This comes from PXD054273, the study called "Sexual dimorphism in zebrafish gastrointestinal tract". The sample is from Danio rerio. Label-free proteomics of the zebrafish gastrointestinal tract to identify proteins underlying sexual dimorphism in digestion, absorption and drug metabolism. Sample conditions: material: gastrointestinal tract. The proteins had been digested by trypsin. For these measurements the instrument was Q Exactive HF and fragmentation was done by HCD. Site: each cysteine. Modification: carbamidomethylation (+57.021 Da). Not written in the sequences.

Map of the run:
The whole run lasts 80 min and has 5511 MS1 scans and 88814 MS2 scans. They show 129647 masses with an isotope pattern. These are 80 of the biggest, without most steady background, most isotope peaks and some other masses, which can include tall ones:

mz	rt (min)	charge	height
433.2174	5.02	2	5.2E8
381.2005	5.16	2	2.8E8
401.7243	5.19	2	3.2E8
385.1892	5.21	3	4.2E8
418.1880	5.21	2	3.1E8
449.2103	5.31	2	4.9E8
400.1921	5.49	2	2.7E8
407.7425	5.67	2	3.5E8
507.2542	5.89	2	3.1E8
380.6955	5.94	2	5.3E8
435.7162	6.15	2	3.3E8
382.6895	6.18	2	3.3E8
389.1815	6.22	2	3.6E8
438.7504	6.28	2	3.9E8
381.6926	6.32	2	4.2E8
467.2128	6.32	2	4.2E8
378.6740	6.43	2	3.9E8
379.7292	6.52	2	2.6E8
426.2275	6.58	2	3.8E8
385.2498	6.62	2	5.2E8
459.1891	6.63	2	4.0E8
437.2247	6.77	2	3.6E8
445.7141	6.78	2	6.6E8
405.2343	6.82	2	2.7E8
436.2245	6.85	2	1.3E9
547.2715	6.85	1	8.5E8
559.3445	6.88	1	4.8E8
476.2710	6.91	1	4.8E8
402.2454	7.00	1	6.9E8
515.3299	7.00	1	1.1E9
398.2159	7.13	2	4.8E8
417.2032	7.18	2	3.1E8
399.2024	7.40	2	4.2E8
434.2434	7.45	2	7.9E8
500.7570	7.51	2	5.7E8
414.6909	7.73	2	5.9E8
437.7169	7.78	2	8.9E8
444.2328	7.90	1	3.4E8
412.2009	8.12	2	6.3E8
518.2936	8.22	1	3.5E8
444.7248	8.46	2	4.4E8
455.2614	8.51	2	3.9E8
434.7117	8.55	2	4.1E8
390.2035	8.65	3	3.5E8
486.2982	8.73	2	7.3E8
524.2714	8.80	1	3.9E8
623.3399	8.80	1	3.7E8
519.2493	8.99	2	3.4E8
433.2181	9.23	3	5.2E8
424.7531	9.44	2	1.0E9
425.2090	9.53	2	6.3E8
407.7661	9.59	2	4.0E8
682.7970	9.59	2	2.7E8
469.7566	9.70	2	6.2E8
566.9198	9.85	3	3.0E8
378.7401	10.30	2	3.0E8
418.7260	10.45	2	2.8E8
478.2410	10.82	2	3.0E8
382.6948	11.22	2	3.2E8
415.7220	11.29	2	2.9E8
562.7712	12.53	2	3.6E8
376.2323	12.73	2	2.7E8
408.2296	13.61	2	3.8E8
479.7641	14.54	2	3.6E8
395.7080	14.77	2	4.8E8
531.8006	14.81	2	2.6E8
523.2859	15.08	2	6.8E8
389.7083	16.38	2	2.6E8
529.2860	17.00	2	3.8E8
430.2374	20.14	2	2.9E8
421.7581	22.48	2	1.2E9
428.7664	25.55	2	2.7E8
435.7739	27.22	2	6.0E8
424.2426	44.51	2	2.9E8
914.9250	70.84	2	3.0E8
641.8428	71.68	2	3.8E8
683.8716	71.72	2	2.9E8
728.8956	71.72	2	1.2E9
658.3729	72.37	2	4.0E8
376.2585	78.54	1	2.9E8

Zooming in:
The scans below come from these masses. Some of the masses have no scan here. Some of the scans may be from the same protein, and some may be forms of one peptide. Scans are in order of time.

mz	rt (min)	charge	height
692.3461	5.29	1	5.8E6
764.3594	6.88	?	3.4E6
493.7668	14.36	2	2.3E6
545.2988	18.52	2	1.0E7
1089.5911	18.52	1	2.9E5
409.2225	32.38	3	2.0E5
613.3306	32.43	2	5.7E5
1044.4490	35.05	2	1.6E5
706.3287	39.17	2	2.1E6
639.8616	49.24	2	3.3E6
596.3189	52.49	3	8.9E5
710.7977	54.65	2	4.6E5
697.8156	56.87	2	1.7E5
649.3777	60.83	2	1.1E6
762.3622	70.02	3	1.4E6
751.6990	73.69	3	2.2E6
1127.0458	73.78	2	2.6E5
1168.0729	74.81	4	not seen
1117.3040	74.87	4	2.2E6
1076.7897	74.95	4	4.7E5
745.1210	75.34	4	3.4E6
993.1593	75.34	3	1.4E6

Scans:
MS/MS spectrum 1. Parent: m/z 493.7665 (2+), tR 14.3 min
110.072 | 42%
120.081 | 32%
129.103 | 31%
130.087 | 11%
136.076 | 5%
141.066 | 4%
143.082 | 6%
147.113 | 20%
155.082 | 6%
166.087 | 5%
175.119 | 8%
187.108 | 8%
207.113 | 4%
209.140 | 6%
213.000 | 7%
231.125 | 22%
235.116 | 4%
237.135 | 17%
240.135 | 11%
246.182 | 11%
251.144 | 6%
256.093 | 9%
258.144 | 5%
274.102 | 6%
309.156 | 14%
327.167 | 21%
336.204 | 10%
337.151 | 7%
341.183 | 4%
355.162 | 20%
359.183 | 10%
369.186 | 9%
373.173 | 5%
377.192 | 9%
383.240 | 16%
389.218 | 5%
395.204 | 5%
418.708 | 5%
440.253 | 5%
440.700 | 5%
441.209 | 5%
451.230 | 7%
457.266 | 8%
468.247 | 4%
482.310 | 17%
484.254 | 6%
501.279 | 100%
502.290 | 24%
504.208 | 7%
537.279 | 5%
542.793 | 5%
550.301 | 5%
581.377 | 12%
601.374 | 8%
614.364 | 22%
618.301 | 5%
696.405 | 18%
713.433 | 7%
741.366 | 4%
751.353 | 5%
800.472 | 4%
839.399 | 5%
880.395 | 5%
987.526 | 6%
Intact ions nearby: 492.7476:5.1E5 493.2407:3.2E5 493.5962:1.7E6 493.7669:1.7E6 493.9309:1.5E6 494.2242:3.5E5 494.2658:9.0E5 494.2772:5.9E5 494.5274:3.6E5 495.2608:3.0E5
ID: EGSVIPTQR
Certainty: 99%
Close rivals: none found
Matched peaks:
175.119	y1
251.144	y4++
256.093	b3-H2O
274.102	b3
309.156	PTQ-H2O internal
327.167	PTQ internal
355.162	b4-H2O
373.173	b4
440.253	IPTQ internal
468.247	b5-H2O
484.254	y4-NH3
501.279	y4
614.364	y5
696.405	y6-NH3
713.433	y6
800.472	y7

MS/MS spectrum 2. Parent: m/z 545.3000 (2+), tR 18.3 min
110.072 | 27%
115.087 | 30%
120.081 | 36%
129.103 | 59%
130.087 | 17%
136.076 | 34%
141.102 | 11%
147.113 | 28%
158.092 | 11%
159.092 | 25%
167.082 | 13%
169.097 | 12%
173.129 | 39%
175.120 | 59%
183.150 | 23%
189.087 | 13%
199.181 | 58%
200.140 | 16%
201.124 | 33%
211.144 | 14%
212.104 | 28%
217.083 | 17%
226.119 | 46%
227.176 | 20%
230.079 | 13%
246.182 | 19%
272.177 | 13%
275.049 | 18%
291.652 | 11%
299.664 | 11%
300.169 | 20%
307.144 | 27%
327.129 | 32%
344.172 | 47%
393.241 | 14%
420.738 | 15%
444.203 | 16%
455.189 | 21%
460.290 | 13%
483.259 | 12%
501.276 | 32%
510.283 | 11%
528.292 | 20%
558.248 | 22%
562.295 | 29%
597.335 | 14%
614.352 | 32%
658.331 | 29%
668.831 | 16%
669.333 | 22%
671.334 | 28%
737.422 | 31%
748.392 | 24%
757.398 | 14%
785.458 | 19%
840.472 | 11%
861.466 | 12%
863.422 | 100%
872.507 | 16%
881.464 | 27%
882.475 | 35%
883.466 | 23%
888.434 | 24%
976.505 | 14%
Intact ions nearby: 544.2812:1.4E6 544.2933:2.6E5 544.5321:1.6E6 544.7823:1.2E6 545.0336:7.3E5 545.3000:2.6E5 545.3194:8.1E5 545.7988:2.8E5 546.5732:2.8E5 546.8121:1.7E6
ID: LLDSVQTSAR
Certainty: 99%
Close rivals: none found
Matched peaks:
158.092	y1-NH3
175.120	y1
199.181	a2
227.176	b2
510.283	b5-H2O
528.292	b5
562.295	y5
748.392	y7
757.398	b7
863.422	y8
976.505	y9
Another precursor seems to contribute: KKEDLPQPNDQPIINHCK (4+, m/z 544.28): y1 147.113, y2 307.144, y3 444.203, y4 558.248, b5 614.352, y7 881.464

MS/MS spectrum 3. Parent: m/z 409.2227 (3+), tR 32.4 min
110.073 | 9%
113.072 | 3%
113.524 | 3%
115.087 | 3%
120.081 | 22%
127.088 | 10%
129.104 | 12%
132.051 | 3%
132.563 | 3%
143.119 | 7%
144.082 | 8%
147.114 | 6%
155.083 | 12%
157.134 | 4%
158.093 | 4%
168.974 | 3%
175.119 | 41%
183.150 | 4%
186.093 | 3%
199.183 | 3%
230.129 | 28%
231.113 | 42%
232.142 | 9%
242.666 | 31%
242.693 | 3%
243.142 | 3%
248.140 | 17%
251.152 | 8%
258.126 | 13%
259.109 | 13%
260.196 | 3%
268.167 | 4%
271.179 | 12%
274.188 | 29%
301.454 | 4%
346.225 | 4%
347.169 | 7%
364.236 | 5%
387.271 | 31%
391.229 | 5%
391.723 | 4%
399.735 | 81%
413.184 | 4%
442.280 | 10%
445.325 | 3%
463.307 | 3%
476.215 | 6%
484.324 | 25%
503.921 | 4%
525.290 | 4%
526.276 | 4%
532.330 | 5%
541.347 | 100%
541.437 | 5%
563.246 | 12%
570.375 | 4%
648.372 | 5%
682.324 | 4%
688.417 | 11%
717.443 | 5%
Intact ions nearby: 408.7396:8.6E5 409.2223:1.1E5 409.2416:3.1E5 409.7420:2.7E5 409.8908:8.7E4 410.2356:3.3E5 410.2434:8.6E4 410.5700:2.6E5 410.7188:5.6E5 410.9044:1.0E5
ID: HLIVSLSEDGR
Certainty: 99%
Close rivals: none found
Matched peaks:
110.073	imm. H
158.093	y1-NH3
175.119	y1
232.142	y2
251.152	b2
346.225	b3-H2O
347.169	y3
364.236	b3
463.307	b4
476.215	y4
526.276	b10++
532.330	b5-H2O
563.246	y5

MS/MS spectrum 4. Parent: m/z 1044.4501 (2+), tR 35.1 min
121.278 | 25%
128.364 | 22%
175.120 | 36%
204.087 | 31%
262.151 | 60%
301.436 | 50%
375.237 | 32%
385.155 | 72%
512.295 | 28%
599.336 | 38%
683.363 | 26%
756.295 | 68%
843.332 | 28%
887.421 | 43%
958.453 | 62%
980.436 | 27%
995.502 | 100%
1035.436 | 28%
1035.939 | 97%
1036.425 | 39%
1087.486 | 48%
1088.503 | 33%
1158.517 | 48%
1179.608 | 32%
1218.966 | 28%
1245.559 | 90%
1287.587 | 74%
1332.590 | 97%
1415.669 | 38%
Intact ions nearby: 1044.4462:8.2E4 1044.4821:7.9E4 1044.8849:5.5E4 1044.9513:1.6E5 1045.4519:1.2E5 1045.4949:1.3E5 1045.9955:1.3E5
ID: CLQ[Ammonia-loss]ENQSSAEACQSHLSR
Certainty: 45%
Close rivals: CLQEN[Ammonia-loss]QSSAEACQSHLSR [25%]; anything else [30%]
The peaks do not settle the modification site.
Matched peaks (first sequence):
175.120	y1
262.151	y2
375.237	y3
385.155	b3
512.295	y4
599.336	y5
756.295	b6
843.332	b7
887.421	y7
958.453	y8
1035.436	parent-H2O++
1035.939	parent-NH3++
1087.486	y9
1158.517	y10
1245.559	y11
1332.590	y12

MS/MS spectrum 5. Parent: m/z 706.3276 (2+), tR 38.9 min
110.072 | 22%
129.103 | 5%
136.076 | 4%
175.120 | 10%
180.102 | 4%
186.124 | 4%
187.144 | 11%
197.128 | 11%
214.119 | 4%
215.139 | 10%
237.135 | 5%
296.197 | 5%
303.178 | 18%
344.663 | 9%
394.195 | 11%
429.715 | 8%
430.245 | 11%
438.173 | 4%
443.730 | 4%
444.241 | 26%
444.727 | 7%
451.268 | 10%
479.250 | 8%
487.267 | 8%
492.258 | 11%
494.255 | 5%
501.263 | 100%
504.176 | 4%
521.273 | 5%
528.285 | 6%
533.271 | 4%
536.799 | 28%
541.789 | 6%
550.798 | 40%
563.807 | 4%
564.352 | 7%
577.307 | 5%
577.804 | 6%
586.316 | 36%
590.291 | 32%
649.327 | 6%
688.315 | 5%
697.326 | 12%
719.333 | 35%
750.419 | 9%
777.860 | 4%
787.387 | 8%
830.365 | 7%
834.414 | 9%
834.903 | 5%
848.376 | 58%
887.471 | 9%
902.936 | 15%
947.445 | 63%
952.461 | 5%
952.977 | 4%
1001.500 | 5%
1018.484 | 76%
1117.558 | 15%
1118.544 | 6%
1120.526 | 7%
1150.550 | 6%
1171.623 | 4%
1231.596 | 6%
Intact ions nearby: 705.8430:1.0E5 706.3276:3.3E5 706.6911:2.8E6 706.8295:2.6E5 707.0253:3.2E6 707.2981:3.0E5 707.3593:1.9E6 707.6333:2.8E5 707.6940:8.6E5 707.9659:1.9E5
ID: QYGGDEIQTSWK
Certainty: 90%
Close rivals: none found
Matched peaks:
129.103	y1-H2O
136.076	imm. Y
504.176	b5-NH3
521.273	y4
649.327	y5
697.326	parent-H2O++
1120.526	y10
Another precursor seems to contribute: LTVHLGEHNVAVEEGTEQR (3+, m/z 706.69): y1 175.120, b2 215.139, y2 303.178, b4 451.268, y4 533.271, b5 564.352, y5 590.291, y6 719.333, b7 750.419, y7 848.376, b8 887.471, y8 947.445, y9 1018.484, b11 1171.623, y11 1231.596

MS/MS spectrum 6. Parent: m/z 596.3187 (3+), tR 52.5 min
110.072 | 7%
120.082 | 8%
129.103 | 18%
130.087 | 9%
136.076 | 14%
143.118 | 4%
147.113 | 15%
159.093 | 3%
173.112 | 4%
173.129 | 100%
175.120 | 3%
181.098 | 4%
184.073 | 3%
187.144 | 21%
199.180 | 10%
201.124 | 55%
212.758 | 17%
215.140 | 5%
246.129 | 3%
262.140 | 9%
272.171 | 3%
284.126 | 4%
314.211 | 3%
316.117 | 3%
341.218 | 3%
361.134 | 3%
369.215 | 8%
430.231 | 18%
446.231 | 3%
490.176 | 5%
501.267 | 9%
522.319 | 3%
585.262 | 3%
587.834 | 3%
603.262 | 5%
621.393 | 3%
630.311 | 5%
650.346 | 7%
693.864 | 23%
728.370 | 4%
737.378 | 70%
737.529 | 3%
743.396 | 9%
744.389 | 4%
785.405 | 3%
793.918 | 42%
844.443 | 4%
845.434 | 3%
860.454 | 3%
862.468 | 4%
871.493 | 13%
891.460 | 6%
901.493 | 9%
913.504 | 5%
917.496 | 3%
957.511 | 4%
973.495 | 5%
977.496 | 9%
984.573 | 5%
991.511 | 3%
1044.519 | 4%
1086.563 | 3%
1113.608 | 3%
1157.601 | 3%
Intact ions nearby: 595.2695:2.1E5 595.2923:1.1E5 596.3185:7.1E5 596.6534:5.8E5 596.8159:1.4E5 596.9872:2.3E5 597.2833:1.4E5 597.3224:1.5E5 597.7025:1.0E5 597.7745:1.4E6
ID: SLISSGEEIKLEAPADK
Certainty: 99%
Close rivals: none found
Matched peaks:
129.103	y1-H2O
130.087	y1-NH3
147.113	y1
173.129	a2
201.124	b2
262.140	y2
284.126	PAD internal
314.211	b3
316.117	GEE internal
361.134	SSGE internal
430.231	y4
501.267	y5
630.311	y6
650.346	y12++
693.864	y13++
728.370	y14-H2O++
737.378	y14++
743.396	y7
785.405	y15-NH3++
793.918	y15++
871.493	y8
984.573	y9
1113.608	y10

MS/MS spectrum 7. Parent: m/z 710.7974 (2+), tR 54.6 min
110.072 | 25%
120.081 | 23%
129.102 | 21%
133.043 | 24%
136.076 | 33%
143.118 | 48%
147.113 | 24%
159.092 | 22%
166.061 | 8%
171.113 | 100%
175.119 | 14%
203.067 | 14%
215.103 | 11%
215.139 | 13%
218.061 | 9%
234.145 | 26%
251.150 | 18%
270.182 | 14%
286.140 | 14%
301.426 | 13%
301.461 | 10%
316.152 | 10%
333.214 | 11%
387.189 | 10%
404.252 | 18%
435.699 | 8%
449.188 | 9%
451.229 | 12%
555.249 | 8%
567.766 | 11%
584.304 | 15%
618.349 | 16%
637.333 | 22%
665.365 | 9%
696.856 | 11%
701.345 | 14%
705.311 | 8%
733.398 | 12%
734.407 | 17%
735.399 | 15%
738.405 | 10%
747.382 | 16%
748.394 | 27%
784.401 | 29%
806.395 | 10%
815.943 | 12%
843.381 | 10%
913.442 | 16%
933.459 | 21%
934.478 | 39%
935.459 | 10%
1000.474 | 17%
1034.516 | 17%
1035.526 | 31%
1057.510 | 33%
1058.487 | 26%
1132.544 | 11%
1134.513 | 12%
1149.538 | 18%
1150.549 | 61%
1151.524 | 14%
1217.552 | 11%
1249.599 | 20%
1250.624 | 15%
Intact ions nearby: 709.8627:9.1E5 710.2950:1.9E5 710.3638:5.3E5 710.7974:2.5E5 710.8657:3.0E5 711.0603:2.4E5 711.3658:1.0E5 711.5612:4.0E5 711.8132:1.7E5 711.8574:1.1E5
ID: SDCGSEFSVFER isolated at M+1
Certainty: 90%
Close rivals: none found
Matched peaks:
120.081	imm. F
133.043	imm. C(cam)
175.119	y1
203.067	b2
451.229	y3
637.333	y5
784.401	y6
913.442	y7
1000.474	y8
1057.510	y9

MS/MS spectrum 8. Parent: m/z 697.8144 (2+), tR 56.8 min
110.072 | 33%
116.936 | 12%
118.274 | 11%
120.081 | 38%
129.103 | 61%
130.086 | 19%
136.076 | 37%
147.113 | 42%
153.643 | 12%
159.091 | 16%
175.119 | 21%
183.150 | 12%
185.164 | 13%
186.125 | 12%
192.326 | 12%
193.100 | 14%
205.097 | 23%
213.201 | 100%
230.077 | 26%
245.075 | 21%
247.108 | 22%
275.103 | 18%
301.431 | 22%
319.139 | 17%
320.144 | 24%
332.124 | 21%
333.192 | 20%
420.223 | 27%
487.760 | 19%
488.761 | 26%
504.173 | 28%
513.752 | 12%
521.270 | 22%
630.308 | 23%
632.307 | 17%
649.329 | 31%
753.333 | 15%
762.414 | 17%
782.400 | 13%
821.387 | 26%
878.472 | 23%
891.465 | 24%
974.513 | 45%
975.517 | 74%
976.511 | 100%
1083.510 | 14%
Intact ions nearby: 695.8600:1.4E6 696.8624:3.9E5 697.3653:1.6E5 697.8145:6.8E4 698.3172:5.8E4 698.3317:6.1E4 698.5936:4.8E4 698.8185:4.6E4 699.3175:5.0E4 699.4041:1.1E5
ID: [Gln->pyro-Glu]-QYGGDEIQTSWK
Certainty: 99%
Close rivals: none found
Matched peaks:
129.103	y1-H2O
130.086	y1-NH3
136.076	imm. Y
147.113	y1
159.091	imm. W
230.077	GGD internal
247.108	a2
275.103	b2
332.124	b3
333.192	y2
420.223	y3
504.173	b5
521.270	y4
632.307	y5-NH3
649.329	y5
762.414	y6
891.465	y7

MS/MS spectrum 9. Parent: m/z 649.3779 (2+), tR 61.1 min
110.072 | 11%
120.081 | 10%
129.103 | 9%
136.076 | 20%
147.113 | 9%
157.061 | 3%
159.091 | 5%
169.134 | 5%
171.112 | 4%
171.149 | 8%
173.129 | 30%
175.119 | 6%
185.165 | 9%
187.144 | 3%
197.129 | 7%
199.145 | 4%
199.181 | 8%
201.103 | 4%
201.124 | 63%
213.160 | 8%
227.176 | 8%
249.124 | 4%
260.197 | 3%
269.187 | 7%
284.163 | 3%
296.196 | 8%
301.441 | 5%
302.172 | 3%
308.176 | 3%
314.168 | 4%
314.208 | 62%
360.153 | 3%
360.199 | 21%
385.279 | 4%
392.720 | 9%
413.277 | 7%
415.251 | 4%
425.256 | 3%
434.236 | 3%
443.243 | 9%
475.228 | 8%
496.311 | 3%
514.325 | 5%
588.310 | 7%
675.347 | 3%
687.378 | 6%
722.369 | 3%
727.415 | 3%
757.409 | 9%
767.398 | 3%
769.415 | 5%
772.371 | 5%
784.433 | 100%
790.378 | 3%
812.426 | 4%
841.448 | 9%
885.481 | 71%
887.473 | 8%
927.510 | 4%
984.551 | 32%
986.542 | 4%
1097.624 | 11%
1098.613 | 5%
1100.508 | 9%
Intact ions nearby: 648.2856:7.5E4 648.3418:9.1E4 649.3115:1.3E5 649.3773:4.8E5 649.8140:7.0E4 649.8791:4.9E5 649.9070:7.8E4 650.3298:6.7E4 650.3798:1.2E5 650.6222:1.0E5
ID: no reliable match

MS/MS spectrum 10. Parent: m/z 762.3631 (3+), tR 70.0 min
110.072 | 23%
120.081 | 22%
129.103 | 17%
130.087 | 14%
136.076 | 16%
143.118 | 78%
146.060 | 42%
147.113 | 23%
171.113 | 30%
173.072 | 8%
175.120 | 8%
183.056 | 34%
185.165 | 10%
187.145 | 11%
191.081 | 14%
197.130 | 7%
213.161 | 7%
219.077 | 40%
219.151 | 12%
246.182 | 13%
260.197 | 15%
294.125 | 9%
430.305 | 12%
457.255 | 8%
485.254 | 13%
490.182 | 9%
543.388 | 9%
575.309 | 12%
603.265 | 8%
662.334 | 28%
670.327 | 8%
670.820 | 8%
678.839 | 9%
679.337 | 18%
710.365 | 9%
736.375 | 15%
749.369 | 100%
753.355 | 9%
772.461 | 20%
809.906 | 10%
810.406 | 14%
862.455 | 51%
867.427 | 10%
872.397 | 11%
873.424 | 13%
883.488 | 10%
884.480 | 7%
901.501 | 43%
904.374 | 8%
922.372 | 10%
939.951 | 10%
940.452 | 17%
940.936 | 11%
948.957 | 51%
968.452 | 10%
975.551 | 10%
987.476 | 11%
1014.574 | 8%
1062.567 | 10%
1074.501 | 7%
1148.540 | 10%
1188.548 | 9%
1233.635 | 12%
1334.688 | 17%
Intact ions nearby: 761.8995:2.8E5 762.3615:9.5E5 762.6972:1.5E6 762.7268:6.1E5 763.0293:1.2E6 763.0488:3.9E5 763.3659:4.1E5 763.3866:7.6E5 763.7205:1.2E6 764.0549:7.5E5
ID: GLW[Dioxidation]YDFHTGNSLISSGEEIK
Certainty: 90%
Close rivals: none found
Matched peaks:
110.072	imm. H
120.081	imm. F
129.103	y1-H2O
130.087	y1-NH3
136.076	imm. Y
143.118	a2
147.113	y1
171.113	b2
260.197	y2
575.309	y5
662.334	y6
736.375	y14++
749.369	y7
809.906	y15++
810.406	y15++ M+1
862.455	y8
867.427	y16++
939.951	y17-H2O++
940.452	y17-NH3++
948.957	y17++
975.551	y9
1062.567	y10
1233.635	y12
1334.688	y13

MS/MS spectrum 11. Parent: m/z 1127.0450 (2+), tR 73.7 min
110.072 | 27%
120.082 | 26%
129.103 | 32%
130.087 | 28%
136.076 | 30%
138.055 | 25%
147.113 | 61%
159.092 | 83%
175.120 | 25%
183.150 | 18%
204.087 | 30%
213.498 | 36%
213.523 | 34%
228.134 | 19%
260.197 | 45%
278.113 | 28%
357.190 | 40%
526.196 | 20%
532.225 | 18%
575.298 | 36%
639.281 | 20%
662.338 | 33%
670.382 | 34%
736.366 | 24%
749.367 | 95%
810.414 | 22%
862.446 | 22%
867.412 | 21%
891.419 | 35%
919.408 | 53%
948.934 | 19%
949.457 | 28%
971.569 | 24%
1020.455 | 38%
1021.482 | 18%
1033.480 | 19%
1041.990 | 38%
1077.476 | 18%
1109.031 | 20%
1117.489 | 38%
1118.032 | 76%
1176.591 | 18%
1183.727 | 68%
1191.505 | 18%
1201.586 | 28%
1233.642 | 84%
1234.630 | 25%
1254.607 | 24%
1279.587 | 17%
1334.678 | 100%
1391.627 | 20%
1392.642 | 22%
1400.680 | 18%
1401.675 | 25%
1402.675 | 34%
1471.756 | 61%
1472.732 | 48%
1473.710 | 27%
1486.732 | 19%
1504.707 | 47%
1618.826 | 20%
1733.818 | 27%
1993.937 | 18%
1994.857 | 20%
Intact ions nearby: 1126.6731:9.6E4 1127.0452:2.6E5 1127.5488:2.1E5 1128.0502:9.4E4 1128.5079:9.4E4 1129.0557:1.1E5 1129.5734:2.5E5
Against scan 10, this peptide measures about 31.99 Da lighter. The peaks in common include scan 10's y5, y6, y7, y8, y12, y13, y14++ and y16++.
ID: GLWYDFHTGNSLISSGEEIK
Certainty: 99%
Close rivals: none found
Matched peaks:
110.072	imm. H
120.082	imm. F
129.103	y1-H2O
130.087	y1-NH3
136.076	imm. Y
147.113	y1
159.092	imm. W
260.197	y2
357.190	b3
575.298	y5
662.338	y6
736.366	y14++
749.367	y7
862.446	y8
867.412	y16++
891.419	a7
919.408	b7
948.934	y17++
1020.455	b8
1033.480	y18-NH3++
1041.990	y18++
1077.476	b9
1118.032	parent-H2O++
1176.591	y11
1191.505	b10
1233.642	y12
1334.678	y13
1391.627	b12
1392.642	b12 M+1
1471.756	y14
1486.732	b13-H2O
1504.707	b13
1618.826	y15
1733.818	y16

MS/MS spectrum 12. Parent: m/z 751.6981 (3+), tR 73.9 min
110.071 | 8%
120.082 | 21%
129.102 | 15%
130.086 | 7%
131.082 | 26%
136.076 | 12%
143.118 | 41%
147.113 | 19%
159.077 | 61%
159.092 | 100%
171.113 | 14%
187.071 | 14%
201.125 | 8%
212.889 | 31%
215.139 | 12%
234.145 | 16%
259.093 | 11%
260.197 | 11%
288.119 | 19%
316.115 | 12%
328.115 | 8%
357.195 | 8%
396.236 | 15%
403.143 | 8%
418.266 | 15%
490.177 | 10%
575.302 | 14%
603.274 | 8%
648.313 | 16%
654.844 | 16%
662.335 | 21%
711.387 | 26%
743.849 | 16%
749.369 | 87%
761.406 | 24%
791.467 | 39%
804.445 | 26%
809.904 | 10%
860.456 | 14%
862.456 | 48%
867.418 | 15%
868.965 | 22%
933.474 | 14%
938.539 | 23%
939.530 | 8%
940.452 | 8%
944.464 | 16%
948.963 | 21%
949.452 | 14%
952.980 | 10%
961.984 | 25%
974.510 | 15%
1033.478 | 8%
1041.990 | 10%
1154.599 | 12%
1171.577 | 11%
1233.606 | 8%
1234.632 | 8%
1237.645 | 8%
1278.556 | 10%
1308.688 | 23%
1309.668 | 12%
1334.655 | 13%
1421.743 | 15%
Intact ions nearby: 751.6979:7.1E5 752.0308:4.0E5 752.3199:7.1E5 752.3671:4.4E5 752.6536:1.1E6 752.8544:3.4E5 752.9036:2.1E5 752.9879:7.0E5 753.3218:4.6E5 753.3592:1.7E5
Same neutral mass as scan 11, in a different charge state and at about the same time. Shared peaks include that scan's y1, y2, y5, y6, y7, y8, y16++ and y18++.
ID: GLWYDFHTGNSLISSGEEIK
Certainty: 99%
Close rivals: none found
Matched peaks:
110.071	imm. H
120.082	imm. F
129.102	y1-H2O
130.086	y1-NH3
131.082	TG-CO internal
136.076	imm. Y
143.118	a2
147.113	y1
159.077	TG internal
159.092	imm. W
171.113	b2
187.071	GE internal
201.125	SL internal
259.093	EE internal
260.197	y2
316.115	GEE internal
357.195	b3
403.143	SGEE internal
575.302	y5
662.335	y6
743.849	b13-H2O++
749.369	y7
809.904	y15++
862.456	y8
867.418	y16++
940.452	y17-NH3++
948.963	y17++
1033.478	y18-NH3++
1041.990	y18++
1278.556	b11

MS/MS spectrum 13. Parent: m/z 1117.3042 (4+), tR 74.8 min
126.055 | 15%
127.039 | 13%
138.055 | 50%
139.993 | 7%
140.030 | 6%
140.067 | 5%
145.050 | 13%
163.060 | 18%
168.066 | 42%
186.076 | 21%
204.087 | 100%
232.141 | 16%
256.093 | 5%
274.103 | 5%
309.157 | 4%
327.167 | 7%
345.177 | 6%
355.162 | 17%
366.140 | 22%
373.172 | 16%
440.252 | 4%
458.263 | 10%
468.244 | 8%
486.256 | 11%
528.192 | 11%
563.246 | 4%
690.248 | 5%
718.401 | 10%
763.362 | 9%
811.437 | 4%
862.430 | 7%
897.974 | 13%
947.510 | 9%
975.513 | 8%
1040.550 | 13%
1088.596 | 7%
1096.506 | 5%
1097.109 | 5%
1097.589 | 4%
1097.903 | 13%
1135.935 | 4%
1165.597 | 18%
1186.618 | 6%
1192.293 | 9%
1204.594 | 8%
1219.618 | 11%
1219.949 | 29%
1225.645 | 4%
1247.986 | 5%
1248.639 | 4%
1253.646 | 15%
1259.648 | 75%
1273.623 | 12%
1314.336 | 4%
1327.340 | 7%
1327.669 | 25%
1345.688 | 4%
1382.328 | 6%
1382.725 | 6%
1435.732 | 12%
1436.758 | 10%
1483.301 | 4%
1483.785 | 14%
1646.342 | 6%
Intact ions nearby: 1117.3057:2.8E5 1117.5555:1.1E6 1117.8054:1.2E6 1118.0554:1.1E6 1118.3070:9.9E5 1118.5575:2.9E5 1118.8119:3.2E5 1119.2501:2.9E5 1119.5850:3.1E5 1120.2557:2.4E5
ID: EGSVIPTQRPN[Glycan:HexNAc2Hex3]TTLWVSSGQPLHLIVSLSEDGR
Certainty: 90%
Close rivals: none found
Matched peaks:
138.055	ox HexNAc fragment
168.066	ox HexNAc-2H2O
186.076	ox HexNAc-H2O
204.087	ox HexNAc
232.141	y2
256.093	b3-H2O
274.103	b3
309.157	PTQ-H2O internal
327.167	PTQ internal
345.177	a4
355.162	b4-H2O
366.140	ox HexHexNAc
373.172	b4
440.252	IPTQ internal
458.263	a5
468.244	b5-H2O
486.256	b5
528.192	ox Hex2HexNAc
563.246	y5
718.401	y13++
763.362	y7
862.430	y8
897.974	y17++
947.510	y18++
975.513	y9
1040.550	y19++
1088.596	y10
1225.645	y11
1259.648	Y1+++
1327.340	Y2+++
1327.669	Y2+++ M+1
1436.758	y26-H2O++

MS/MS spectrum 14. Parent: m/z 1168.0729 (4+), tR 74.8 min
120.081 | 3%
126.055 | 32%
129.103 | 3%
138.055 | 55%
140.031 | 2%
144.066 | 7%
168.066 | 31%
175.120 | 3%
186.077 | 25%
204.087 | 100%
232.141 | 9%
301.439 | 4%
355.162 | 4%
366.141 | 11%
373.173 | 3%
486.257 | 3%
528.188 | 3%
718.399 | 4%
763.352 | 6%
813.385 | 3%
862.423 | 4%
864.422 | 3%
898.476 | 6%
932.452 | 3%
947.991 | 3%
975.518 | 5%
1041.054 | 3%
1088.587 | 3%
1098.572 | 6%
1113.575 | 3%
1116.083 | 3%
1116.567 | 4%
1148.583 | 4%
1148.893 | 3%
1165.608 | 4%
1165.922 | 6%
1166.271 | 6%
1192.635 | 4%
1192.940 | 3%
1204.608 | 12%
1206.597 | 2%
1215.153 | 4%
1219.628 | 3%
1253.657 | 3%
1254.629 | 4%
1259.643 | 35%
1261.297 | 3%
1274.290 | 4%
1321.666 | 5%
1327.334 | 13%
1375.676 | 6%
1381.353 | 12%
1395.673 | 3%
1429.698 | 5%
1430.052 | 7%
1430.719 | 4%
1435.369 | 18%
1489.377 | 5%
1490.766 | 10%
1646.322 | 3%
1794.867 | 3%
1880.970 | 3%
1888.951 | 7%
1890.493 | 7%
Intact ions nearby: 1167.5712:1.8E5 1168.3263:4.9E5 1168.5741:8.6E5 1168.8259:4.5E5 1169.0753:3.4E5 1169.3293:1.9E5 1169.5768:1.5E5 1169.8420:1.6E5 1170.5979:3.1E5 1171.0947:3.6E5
ID: EGSVIPTQRPN[Glycan:HexNAc3Hex3]TTLWVSSGQPLHLIVSLSEDGR
Certainty: 90%
Close rivals: none found
Matched peaks:
138.055	ox HexNAc fragment
144.066	ox HexNAc fragment
168.066	ox HexNAc-2H2O
175.120	y1
186.077	ox HexNAc-H2O
204.087	ox HexNAc
232.141	y2
355.162	b4-H2O
366.141	ox HexHexNAc
373.173	b4
486.257	b5
528.188	ox Hex2HexNAc
718.399	y13++
763.352	y7
862.423	y8
975.518	y9
1088.587	y10
1259.643	Y1+++
1327.334	Y2+++
1381.353	Y3+++
1435.369	Y4+++
1489.377	Y5+++
1888.951	Y1++

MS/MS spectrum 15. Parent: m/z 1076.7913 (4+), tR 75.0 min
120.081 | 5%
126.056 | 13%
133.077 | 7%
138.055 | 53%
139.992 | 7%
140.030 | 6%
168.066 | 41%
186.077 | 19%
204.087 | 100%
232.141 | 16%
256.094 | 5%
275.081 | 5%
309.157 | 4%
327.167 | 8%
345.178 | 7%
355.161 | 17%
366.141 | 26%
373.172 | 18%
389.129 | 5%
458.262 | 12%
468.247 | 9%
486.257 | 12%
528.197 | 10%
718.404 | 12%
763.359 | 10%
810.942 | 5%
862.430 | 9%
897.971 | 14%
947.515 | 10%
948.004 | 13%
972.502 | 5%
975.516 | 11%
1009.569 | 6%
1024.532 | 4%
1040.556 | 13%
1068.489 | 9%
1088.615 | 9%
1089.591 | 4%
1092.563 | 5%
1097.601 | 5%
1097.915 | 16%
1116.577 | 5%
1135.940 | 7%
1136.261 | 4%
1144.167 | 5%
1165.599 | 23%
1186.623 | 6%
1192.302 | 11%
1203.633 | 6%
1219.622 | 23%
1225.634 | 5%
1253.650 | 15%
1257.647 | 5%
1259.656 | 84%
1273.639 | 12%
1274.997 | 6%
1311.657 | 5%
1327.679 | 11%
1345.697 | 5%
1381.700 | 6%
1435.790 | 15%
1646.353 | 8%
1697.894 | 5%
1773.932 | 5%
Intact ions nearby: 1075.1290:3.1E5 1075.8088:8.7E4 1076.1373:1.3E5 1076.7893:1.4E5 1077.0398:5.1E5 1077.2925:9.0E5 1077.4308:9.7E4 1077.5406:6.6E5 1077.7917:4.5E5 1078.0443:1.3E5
ID: no peptide assigned

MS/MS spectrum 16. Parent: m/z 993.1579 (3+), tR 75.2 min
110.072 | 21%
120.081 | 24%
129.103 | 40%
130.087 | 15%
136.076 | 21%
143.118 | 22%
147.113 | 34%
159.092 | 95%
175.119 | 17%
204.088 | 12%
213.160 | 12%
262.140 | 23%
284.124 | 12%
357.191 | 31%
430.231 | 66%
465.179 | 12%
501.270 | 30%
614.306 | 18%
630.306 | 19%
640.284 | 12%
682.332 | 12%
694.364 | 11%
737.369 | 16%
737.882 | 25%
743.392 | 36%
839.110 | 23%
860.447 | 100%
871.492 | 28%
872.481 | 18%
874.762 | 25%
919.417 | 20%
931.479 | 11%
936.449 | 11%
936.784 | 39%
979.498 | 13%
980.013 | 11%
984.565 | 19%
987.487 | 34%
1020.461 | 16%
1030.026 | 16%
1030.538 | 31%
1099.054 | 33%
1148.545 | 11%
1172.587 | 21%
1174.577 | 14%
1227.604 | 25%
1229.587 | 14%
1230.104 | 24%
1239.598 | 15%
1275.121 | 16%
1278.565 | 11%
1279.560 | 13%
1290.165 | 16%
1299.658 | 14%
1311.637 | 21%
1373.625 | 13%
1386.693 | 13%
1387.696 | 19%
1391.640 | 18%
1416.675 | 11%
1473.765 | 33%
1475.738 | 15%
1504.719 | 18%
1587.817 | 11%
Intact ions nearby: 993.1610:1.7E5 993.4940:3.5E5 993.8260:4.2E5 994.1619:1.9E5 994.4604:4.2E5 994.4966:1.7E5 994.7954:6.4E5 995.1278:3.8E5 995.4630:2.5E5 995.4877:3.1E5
Compared with scan 11, the neutral mass is about 724.38 Da heavier. Recurring here: that scan's b3, b7, b8, b12, b13 and y1. Moved by the same mass, divided by the ion's charge: that scan's y2 to 984.565 (y9 here), y5 to 1299.658 (y12 here), y6 to 1386.693 (y13 here), y7 to 1473.765 (y14 here), y16++ to 1229.587 (y23++ here).
ID: GLWYDFHTGNSLISSGEEIKLEAPADK
Certainty: 99%
Close rivals: none found
Matched peaks:
110.072	imm. H
120.081	imm. F
129.103	y1-H2O
130.087	y1-NH3
136.076	imm. Y
143.118	a2
147.113	y1
159.092	imm. W
262.140	y2
284.124	PAD internal
357.191	b3
430.231	y4
465.179	WYD internal
501.270	y5
630.306	y6
737.369	y14++
743.392	y7
871.492	y8
919.417	b7
936.449	y25+++
979.498	y19++
984.565	y9
987.487	parent-NH3+++
1020.461	b8
1030.026	y20++
1174.577	b21++
1229.587	y23++
1230.104	b22-H2O++
1278.565	b11
1279.560	b11 M+1
1299.658	y12
1373.625	b12-H2O
1386.693	y13
1387.696	y13 M+1
1391.640	b12
1473.765	y14
1504.719	b13

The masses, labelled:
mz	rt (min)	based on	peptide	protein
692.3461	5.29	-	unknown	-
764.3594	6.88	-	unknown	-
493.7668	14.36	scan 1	EGSVIPTQR	gaa2
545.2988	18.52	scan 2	LLDSVQTSAR	si:ch73-139j3.4
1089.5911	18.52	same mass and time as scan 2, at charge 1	LLDSVQTSAR	si:ch73-139j3.4
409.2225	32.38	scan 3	HLIVSLSEDGR	gaa2
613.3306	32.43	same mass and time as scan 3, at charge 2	HLIVSLSEDGR	gaa2
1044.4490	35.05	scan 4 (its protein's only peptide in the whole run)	CLQ[Ammonia-loss]ENQSSAEACQSHLSR (only a guess)	chchd5, if the peptide is right (rests on one peptide)
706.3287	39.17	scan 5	QYGGDEIQTSWK	si:ch73-139j3.4
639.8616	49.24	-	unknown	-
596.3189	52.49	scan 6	SLISSGEEIKLEAPADK	gaa2
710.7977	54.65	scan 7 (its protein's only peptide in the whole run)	SDCGSEFSVFER isolated at M+1	chchd5 (rests on one peptide)
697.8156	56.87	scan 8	[Gln->pyro-Glu]-QYGGDEIQTSWK	si:ch73-139j3.4
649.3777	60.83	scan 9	unknown	-
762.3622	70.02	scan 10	GLW[Dioxidation]YDFHTGNSLISSGEEIK	gaa2
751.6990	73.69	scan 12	GLWYDFHTGNSLISSGEEIK	gaa2
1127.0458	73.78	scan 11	GLWYDFHTGNSLISSGEEIK	gaa2
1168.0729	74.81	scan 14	EGSVIPTQRPN[Glycan:HexNAc3Hex3]TTLWVSSGQPLHLIVSLSEDGR	gaa2
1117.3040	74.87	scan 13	EGSVIPTQRPN[Glycan:HexNAc2Hex3]TTLWVSSGQPLHLIVSLSEDGR	gaa2
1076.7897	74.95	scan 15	unknown	-
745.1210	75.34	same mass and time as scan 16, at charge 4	GLWYDFHTGNSLISSGEEIKLEAPADK	gaa2
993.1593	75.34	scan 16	GLWYDFHTGNSLISSGEEIKLEAPADK	gaa2

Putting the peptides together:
- Scans 1, 3, 6, 10, 11, 12, 13, 14 and 16: 6 peptides of Lysosomal alpha-glucosidase isoform X1 (gaa2, A0A8M3AXU8). These scans cover residues 802-828 and 835-867 of its 966 residues.
- Scans 2, 5 and 8: 2 peptides of CD82 antigen isoform X1 (si:ch73-139j3.4, A0AC58J9G8). These scans cover residues 127-148 of its 355 residues.